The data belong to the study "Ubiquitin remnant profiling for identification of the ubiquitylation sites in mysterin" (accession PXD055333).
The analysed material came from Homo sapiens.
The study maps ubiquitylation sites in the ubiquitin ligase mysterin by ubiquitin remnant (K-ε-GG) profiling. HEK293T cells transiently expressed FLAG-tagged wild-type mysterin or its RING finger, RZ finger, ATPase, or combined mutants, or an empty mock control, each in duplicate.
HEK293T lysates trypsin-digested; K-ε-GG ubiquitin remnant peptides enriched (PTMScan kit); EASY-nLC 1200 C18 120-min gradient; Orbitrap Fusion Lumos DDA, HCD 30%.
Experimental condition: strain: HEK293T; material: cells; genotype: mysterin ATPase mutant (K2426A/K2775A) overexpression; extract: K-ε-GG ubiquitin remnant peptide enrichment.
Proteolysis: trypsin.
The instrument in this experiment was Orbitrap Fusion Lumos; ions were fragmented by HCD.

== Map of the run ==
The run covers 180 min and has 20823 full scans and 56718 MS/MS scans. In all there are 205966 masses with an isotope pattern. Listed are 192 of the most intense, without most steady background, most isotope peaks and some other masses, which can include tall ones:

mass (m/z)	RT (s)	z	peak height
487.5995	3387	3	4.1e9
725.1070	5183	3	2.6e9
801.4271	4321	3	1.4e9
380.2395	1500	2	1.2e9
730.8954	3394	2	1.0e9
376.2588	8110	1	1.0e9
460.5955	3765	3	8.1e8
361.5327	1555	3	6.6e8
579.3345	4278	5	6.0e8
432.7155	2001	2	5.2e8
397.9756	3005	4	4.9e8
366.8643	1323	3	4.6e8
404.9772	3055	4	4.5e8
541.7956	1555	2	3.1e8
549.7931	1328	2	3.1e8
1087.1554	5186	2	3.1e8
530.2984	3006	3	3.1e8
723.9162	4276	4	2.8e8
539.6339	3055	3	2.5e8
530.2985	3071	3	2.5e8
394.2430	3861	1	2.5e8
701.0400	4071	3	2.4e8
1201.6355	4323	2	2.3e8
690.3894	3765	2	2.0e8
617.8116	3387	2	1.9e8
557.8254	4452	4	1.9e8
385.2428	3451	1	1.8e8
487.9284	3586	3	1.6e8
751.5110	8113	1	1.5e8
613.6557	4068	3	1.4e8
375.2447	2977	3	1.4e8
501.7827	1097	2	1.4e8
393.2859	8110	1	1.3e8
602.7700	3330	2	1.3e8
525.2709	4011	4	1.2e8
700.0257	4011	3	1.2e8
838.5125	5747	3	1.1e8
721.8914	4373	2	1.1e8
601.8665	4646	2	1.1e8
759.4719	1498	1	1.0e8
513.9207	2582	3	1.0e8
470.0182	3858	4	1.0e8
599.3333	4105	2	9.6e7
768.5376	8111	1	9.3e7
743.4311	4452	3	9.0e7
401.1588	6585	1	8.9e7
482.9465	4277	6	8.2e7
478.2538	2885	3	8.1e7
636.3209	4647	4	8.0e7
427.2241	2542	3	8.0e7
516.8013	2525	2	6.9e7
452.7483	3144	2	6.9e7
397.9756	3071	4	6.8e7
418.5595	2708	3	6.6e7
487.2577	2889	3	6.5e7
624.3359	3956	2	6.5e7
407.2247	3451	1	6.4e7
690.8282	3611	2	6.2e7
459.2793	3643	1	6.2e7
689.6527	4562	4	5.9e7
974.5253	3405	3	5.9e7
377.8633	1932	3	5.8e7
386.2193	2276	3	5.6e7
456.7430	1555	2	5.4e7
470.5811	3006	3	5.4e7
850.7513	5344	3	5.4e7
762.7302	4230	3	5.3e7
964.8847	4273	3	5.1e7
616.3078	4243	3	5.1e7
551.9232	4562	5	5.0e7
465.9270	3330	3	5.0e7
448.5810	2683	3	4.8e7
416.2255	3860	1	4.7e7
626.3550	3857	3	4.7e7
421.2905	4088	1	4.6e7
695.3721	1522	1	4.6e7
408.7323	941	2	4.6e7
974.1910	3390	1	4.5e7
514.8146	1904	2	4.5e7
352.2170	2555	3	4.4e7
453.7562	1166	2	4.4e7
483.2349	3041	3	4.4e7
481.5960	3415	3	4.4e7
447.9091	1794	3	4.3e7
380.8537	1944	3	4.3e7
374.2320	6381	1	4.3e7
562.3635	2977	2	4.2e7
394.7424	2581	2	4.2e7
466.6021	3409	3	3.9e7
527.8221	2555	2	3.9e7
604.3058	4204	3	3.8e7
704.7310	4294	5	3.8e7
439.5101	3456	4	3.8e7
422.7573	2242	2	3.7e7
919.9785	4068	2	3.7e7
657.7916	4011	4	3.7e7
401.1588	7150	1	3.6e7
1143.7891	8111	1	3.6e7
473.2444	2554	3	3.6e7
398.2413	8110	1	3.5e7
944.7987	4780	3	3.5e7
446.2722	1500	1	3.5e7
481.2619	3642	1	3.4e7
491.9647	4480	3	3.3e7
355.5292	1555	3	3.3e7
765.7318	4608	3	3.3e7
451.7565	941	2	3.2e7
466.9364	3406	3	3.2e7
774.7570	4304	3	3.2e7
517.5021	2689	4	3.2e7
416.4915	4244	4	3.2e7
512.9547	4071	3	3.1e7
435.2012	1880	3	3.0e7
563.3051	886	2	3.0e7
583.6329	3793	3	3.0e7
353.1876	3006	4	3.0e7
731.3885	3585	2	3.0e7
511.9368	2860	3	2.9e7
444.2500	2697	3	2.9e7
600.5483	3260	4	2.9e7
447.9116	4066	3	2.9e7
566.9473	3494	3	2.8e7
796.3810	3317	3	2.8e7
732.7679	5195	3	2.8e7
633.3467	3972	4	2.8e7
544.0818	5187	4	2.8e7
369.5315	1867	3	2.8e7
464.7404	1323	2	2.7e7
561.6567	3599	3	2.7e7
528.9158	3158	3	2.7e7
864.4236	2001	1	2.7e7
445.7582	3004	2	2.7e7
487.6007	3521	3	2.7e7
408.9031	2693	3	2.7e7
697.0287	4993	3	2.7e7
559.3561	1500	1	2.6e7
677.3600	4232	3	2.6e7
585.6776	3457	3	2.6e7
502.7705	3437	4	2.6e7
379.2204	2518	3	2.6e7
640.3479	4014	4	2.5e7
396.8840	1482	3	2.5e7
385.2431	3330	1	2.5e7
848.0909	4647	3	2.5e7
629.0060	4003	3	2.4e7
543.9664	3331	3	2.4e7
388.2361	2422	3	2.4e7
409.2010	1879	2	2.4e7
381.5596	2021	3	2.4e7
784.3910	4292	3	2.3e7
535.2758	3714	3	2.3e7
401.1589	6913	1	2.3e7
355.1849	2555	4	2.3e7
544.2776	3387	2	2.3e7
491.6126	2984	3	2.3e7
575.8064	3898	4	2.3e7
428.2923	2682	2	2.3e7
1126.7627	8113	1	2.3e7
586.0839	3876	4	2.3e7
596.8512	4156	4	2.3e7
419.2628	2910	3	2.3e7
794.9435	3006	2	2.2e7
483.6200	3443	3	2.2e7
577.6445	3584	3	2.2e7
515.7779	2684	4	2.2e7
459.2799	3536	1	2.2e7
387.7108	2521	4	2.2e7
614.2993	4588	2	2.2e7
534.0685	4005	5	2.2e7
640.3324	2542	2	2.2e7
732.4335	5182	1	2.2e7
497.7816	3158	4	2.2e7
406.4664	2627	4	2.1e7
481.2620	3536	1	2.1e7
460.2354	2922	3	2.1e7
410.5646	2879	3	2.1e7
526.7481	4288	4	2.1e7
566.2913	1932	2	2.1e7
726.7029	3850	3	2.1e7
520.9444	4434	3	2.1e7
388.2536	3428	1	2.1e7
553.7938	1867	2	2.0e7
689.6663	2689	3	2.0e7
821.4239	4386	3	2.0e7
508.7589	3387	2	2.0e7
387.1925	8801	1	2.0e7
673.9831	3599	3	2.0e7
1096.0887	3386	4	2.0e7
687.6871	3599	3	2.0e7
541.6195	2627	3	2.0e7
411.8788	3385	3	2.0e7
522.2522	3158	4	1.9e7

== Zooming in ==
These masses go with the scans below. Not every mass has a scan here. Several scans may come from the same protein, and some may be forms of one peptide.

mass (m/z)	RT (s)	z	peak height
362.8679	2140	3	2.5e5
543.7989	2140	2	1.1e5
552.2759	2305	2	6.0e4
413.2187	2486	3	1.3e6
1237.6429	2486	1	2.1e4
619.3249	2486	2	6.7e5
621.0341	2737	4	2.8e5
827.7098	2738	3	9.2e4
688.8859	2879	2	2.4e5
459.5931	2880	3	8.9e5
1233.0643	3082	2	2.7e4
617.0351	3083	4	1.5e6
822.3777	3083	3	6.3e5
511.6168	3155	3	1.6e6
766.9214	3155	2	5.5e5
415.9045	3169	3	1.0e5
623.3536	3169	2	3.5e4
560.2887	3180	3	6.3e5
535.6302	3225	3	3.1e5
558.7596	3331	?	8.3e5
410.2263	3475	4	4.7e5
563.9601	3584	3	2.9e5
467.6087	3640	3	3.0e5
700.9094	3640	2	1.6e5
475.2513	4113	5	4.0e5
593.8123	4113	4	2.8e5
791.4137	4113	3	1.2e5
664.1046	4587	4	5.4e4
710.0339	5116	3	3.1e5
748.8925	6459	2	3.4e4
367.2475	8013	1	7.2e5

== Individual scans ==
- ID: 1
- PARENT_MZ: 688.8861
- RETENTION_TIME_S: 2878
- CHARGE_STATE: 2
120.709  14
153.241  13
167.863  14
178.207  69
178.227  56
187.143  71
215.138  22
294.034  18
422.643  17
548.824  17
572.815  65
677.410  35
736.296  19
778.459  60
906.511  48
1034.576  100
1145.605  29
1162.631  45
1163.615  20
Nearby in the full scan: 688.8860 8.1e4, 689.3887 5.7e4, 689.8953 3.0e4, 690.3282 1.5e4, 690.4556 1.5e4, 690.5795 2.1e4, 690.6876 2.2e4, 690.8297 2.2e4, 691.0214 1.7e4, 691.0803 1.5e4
Ranked matches:
#1 TLQQQTFK[GG]IR (prob. 0.99)
Peak assignments: 677.410 (y4), 778.459 (y5), 906.511 (y6), 1034.576 (y7), 1162.631 (y8), 215.138 (b2), 1145.605 (y8-NH3), 572.815 (y8-H2O 2+), 187.143 (a2)

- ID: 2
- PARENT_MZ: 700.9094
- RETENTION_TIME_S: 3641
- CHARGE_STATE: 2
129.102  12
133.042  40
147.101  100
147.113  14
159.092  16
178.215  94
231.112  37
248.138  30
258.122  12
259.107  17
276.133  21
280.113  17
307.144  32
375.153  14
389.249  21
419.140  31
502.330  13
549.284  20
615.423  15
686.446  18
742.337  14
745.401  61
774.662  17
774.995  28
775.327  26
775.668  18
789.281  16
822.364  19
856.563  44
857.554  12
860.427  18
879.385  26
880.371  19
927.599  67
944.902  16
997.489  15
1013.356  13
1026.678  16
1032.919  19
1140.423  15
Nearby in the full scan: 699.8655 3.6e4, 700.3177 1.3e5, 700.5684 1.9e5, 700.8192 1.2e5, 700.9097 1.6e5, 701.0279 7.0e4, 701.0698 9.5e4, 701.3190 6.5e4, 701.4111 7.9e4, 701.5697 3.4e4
Ranked matches:
#1 GTDTVAGLALIK[GG]K (prob. 0.99)
Peak assignments: 147.113 (y1), 389.249 (y2), 502.330 (y3), 615.423 (y4), 686.446 (y5), 856.563 (y7), 927.599 (y8), 1026.678 (y9), 375.153 (b4), 129.102 (y1-H2O)

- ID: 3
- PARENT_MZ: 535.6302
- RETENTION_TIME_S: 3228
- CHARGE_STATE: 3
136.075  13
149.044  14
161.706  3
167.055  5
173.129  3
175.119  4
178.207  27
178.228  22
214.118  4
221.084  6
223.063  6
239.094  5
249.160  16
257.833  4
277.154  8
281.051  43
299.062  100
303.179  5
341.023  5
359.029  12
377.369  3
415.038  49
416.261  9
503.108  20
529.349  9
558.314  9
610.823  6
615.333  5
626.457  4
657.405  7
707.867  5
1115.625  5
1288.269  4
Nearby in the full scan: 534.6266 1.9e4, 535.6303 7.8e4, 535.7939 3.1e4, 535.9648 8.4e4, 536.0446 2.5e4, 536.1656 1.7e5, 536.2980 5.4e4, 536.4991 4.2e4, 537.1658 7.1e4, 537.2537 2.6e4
Ranked matches:
#1 LYVNSEK[GG]QLIQR (prob. 0.99)
Peak assignments: 175.119 (y1), 303.179 (y2), 416.261 (y3), 529.349 (y4), 657.405 (y5), 1115.625 (y8), 558.314 (y8 2+), 615.333 (y9 2+), 277.154 (b2), 249.160 (a2), 136.075 (Y immonium)

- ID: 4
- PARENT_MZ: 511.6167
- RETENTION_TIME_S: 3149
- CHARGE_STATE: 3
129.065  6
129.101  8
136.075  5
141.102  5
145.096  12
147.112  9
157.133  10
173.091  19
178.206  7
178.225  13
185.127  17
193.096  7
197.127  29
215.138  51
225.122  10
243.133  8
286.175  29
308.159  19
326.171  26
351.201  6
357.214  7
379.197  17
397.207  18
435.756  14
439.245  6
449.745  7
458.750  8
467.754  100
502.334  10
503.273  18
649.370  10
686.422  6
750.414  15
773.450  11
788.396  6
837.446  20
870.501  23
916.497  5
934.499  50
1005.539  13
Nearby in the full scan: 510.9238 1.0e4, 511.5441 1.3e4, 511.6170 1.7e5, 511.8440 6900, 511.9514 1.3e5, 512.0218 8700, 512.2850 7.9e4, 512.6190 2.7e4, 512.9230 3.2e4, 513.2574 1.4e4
Ranked matches:
#1 EITALAPSTM[Oxidation]K[GG]IK (prob. 0.99)
Peak assignments: 147.112 (y1), 502.334 (y3), 649.370 (y4), 750.414 (y5), 837.446 (y6), 934.499 (y7), 467.754 (y7 2+), 1005.539 (y8), 503.273 (y8 2+), 243.133 (b2), 129.101 (y1-H2O), 686.422 (y5-CH4SO), 773.450 (y6-CH4SO), 870.501 (y7-CH4SO), 916.497 (y7-H2O), 435.756 (y7-CH4SO 2+), 458.750 (y7-H2O 2+), 225.122 (b2-H2O), 326.171 (b3-H2O), 397.207 (b4-H2O), 215.138 (a2), 145.096 (TA-CO internal), 157.133 (AL-CO internal), 173.091 (TA internal), 185.127 (AL internal), 286.175 (ITA internal), 357.214 (TALA internal), 788.396 (PSTM[Oxidation]K[GG]I internal)

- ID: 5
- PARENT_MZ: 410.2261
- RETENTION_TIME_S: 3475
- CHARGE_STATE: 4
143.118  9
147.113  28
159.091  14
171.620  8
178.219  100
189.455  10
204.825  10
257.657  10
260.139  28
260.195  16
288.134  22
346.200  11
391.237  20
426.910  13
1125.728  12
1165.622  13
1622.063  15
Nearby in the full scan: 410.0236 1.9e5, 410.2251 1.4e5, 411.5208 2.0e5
Ranked matches:
#1 TWQK[GG]IHEPIMLK (prob. 0.90)
Peak assignments: 147.113 (y1), 260.195 (y2), 391.237 (y3), 288.134 (b2), 260.139 (a2), 159.091 (W immonium)

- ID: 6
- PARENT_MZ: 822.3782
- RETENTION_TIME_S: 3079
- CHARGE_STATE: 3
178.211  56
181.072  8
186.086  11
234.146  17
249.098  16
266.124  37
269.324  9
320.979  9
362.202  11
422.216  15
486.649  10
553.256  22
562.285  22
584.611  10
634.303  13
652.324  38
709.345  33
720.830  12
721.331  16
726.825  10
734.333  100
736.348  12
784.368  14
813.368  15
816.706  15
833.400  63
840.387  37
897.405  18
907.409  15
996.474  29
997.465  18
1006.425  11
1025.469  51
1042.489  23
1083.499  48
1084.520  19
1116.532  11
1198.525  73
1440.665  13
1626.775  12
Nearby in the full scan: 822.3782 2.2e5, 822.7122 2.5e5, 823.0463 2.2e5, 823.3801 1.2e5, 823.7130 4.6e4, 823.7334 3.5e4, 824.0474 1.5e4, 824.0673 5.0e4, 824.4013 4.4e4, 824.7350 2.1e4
Ranked matches:
#1 HQGVMVGMGQK[GG]DSYVGDEAQSK (prob. 0.99)
Peak assignments: 234.146 (y2), 362.202 (y3), 562.285 (y5), 734.333 (y7), 833.400 (y8), 996.474 (y9), 1083.499 (y10), 1198.525 (y11), 1440.665 (y12), 720.830 (y12 2+), 813.368 (y14 2+), 907.409 (y16 2+), 266.124 (b2), 422.216 (b4), 553.256 (b5), 652.324 (b6), 709.345 (b7), 840.387 (b8), 897.405 (b9), 1025.469 (b10), 634.303 (b11 2+), 249.098 (b2-NH3), 726.825 (b13-NH3 2+), 816.706 (precursor-NH3 3+), 186.086 (QG internal), 721.331 (y12 2+ M+1)

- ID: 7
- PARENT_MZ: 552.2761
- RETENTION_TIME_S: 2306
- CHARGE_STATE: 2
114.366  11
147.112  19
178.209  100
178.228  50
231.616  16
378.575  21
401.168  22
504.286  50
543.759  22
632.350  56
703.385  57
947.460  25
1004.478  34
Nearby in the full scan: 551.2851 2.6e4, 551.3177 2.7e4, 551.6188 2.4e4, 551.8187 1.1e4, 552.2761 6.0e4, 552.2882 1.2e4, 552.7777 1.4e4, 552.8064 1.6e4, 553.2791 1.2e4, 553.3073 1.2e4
Ranked matches:
#1 VGDEAQSK[GG]R (prob. 0.99)
Peak assignments: 504.286 (y3), 632.350 (y4), 703.385 (y5), 947.460 (y7), 1004.478 (y8), 401.168 (b4), 543.759 (precursor-NH3 2+)

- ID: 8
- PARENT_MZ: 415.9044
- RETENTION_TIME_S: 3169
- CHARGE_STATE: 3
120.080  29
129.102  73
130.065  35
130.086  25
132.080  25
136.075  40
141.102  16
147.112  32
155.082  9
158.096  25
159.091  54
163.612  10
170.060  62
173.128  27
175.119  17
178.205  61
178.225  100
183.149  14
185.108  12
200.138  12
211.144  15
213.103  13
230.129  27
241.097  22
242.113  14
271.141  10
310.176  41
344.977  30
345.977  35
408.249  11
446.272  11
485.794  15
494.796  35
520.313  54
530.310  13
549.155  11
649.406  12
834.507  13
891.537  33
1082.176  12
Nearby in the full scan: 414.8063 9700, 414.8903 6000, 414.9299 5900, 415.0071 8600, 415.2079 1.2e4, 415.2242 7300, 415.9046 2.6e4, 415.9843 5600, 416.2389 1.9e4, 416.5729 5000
Ranked matches:
#1 WAPGSVKPIYK (prob. 0.99)
Peak assignments: 147.112 (y1), 310.176 (y2), 520.313 (y4), 834.507 (y7), 891.537 (y8), 446.272 (y8 2+), 494.796 (y9 2+), 530.310 (y10 2+), 129.102 (y1-H2O), 130.086 (y1-NH3), 485.794 (y9-H2O 2+), 230.129 (a2), 242.113 (PGS internal), 136.075 (Y immonium), 159.091 (W immonium)

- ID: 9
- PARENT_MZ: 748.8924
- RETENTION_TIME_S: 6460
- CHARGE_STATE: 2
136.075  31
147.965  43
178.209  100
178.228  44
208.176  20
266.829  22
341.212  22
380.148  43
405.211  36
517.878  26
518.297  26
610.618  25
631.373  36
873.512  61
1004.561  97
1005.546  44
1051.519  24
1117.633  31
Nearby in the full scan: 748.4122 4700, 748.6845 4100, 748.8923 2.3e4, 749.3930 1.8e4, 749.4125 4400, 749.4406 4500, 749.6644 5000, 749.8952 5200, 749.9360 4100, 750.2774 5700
Ranked matches:
#1 TDYLMK[GG]ILTER (prob. 0.99)
Peak assignments: 405.211 (y3), 518.297 (y4), 631.373 (y5), 873.512 (y6), 1004.561 (y7), 1117.633 (y8), 380.148 (b3), 136.075 (Y immonium)

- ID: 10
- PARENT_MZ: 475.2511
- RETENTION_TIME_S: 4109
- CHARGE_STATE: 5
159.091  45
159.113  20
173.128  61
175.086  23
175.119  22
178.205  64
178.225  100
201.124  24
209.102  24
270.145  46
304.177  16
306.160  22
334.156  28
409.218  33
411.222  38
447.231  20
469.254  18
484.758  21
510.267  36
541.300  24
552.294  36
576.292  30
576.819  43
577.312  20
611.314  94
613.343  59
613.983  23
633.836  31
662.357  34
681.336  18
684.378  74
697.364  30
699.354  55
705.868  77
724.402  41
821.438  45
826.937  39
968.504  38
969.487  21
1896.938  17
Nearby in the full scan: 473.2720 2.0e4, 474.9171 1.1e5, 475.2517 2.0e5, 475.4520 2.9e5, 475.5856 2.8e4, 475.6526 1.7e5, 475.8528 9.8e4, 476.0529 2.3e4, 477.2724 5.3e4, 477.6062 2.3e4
Ranked matches:
#1 VSTVFWK[GG]SGNALFHASTLHR (prob. 0.99)
Peak assignments: 175.119 (y1), 613.343 (y5), 684.378 (y6), 821.438 (y7), 411.222 (y7 2+), 968.504 (y8), 484.758 (y8 2+), 541.300 (y9 2+), 576.819 (y10 2+), 633.836 (y11 2+), 662.357 (y12 2+), 705.868 (y13 2+), 826.937 (y14 2+), 270.145 (b3-H2O), 159.113 (a2), 173.128 (TV-CO internal), 201.124 (TV internal), 209.102 (HA internal), 306.160 (FW-CO internal), 334.156 (FW internal), 469.254 (ALFH internal), 576.292 (FWK[GG] internal), 159.091 (W immonium)

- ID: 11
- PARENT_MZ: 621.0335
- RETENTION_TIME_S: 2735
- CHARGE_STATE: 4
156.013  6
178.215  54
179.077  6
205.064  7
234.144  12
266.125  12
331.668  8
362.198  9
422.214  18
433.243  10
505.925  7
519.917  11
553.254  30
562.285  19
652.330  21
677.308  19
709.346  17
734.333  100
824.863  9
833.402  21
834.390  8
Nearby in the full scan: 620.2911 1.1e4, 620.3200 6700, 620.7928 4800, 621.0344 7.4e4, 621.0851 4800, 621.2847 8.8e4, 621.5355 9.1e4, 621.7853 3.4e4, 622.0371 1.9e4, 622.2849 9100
Compared with scan 6, the neutral mass is about 15.99 Da heavier. Shared peaks include that scan's b5, b6, b7, y2, y3, y5, y7 and y8.
Ranked matches:
#1 HQGVMVGM[Oxidation]GQK[GG]DSYVGDEAQSK (prob. 0.99)
Peak assignments: 234.144 (y2), 362.198 (y3), 433.243 (y4), 562.285 (y5), 677.308 (y6), 734.333 (y7), 833.402 (y8), 266.125 (b2), 422.214 (b4), 553.254 (b5), 652.330 (b6), 709.346 (b7), 824.863 (b14 2+), 205.064 (GM[Oxidation] internal)

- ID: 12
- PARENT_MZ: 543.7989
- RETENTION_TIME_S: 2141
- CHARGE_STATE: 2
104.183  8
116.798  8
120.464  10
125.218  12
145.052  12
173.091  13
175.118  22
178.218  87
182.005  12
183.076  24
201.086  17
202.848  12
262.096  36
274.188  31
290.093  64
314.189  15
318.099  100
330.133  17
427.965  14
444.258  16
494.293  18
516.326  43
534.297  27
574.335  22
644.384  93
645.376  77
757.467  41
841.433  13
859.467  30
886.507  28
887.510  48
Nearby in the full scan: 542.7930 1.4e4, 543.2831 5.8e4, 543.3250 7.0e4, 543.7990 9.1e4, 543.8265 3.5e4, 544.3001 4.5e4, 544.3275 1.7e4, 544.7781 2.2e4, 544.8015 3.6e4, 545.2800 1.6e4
Ranked matches:
#1 EAELQK[GG]VR (prob. 0.99)
Peak assignments: 175.118 (y1), 274.188 (y2), 516.326 (y3), 644.384 (y4), 757.467 (y5), 886.507 (y6), 201.086 (b2), 330.133 (b3), 183.076 (b2-H2O), 173.091 (a2)

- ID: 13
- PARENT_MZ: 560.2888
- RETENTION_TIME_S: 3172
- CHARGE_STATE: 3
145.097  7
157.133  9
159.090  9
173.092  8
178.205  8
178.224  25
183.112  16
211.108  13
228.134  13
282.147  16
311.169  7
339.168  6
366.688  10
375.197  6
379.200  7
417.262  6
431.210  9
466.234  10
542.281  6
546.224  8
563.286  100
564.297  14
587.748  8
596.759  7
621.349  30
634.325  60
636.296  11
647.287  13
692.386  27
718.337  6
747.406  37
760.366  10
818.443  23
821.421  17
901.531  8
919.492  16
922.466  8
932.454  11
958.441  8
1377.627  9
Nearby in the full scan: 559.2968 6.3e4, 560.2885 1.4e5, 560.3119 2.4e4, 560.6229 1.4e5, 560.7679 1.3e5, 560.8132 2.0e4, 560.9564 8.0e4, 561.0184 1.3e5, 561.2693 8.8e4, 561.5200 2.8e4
Ranked matches:
#1 M[Oxidation]QK[GG]EITALAPSTMK (prob. 0.99)
Peak assignments: 379.200 (y3), 466.234 (y4), 563.286 (y5), 282.147 (y5 2+), 634.325 (y6), 747.406 (y7), 818.443 (y8), 919.492 (y9), 647.287 (b4), 760.366 (b5), 431.210 (b6 2+), 932.454 (b7), 145.097 (TA-CO internal), 173.092 (TA internal)

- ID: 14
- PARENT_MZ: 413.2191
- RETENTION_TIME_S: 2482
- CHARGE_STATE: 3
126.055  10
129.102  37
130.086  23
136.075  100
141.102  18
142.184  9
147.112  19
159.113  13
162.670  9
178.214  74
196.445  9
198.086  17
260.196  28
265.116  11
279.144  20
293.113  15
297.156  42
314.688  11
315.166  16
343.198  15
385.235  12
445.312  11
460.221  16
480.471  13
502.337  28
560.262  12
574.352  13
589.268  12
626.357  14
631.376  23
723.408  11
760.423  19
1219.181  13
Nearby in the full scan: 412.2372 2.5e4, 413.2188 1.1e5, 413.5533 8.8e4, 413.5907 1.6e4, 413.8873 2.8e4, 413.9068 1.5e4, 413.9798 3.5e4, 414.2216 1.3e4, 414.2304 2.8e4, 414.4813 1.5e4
Ranked matches:
#1 QSVYEEK[GG]LK (prob. 0.99)
Peak assignments: 147.112 (y1), 260.196 (y2), 502.337 (y3), 631.376 (y4), 760.423 (y5), 315.166 (b3), 129.102 (y1-H2O), 130.086 (y1-NH3), 198.086 (b2-H2O), 297.156 (b3-H2O), 460.221 (b4-H2O), 265.116 (YE-CO internal), 293.113 (YE internal), 136.075 (Y immonium)

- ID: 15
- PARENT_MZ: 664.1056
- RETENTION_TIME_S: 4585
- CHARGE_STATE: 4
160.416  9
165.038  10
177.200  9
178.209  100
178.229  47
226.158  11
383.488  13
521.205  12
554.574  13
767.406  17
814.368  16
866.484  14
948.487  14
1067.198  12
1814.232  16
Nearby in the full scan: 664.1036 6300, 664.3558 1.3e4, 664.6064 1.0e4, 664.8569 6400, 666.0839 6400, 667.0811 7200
Ranked matches:
#1 KPPKPQLMANYYNK[GG]VSTVFWK (prob. 0.35)
#2 KPPK[GG]PQLMANYYNKVSTVFWK (prob. 0.15)
#3 K[GG]PPKPQLMANYYNKVSTVFWK (prob. 0.10)
Same sequence; the site is what is uncertain.
Peak assignments, taking the likeliest candidate: 767.406 (y6), 866.484 (y7), 226.158 (b2)

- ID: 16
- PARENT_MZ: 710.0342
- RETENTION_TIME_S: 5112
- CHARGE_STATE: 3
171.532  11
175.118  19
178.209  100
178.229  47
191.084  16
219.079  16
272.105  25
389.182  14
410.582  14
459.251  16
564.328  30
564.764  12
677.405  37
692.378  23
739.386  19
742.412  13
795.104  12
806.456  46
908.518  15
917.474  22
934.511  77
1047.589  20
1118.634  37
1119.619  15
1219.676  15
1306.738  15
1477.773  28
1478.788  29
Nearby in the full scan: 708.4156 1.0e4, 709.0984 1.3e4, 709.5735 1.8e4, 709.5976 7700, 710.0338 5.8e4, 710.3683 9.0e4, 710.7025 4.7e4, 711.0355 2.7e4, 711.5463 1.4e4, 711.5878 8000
Ranked matches:
#1 MSATFIGNSTAIQELFK[GG]R (prob. 0.99)
Peak assignments: 175.118 (y1), 564.328 (y3), 677.405 (y4), 806.456 (y5), 934.511 (y6), 1047.589 (y7), 1118.634 (y8), 1219.676 (y9), 1477.773 (y12), 739.386 (y12 2+), 219.079 (b2), 917.474 (y6-NH3), 459.251 (y6-NH3 2+), 272.105 (b3-H2O), 191.084 (a2), 1478.788 (y12 M+1)

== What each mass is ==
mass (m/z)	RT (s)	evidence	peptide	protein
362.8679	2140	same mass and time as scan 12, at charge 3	EAELQK[GG]VR	EIF3A
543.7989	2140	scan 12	EAELQK[GG]VR	EIF3A
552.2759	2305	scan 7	VGDEAQSK[GG]R	ACTG1 (or a close relative)
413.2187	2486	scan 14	QSVYEEK[GG]LK	EIF3A
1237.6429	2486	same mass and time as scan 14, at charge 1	QSVYEEK[GG]LK	EIF3A
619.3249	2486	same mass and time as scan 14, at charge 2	QSVYEEK[GG]LK	EIF3A
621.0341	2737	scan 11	HQGVMVGM[Oxidation]GQK[GG]DSYVGDEAQSK	ACTG1 (or a close relative)
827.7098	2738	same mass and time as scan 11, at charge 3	HQGVMVGM[Oxidation]GQK[GG]DSYVGDEAQSK	ACTG1 (or a close relative)
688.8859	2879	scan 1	TLQQQTFK[GG]IR	RAD23A
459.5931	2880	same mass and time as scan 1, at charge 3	TLQQQTFK[GG]IR	RAD23A
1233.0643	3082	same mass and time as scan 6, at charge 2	HQGVMVGMGQK[GG]DSYVGDEAQSK	ACTG1 (or a close relative)
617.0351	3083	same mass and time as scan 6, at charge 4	HQGVMVGMGQK[GG]DSYVGDEAQSK	ACTG1 (or a close relative)
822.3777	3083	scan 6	HQGVMVGMGQK[GG]DSYVGDEAQSK	ACTG1 (or a close relative)
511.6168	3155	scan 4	EITALAPSTM[Oxidation]K[GG]IK	ACTG1 (or a close relative)
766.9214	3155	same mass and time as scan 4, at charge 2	EITALAPSTM[Oxidation]K[GG]IK	ACTG1 (or a close relative)
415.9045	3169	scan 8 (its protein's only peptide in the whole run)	WAPGSVKPIYK	MRPS18A (rests on one peptide)
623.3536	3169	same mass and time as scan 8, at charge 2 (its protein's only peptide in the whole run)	WAPGSVKPIYK	MRPS18A (rests on one peptide)
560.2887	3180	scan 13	M[Oxidation]QK[GG]EITALAPSTMK	ACTG1 (or a close relative)
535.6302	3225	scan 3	LYVNSEK[GG]QLIQR	GAPVD1
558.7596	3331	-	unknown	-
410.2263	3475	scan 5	TWQK[GG]IHEPIMLK	EIF3A
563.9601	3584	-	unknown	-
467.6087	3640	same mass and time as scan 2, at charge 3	GTDTVAGLALIK[GG]K	NAMPT
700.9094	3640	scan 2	GTDTVAGLALIK[GG]K	NAMPT
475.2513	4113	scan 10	VSTVFWK[GG]SGNALFHASTLHR	EIF3A
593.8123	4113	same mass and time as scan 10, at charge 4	VSTVFWK[GG]SGNALFHASTLHR	EIF3A
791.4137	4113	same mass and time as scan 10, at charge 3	VSTVFWK[GG]SGNALFHASTLHR	EIF3A
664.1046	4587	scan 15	KPPKPQLMANYYNK[GG]VSTVFWK (only a guess)	EIF3A, if the peptide is right
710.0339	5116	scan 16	MSATFIGNSTAIQELFK[GG]R	TUBB4B (or a close relative)
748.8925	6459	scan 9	TDYLMK[GG]ILTER	ACTG1 (or a close relative)
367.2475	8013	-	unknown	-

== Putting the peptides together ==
- Scans 4, 6, 7, 9, 11 and 13: 5 peptides of Actin, cytoplasmic 2 (ACTG1, P63261). These scans cover residues 40-62, 186-196 and 313-328 of its 375 residues. Each could also come from a close relative.
- Scans 5, 10, 12 and 14: 4 peptides of Eukaryotic translation initiation factor 3 subunit A (EIF3A, Q14152). These scans cover residues 42-53, 279-298, 598-605 and 769-777 of its 1382 residues. Scan 15 may belong here too.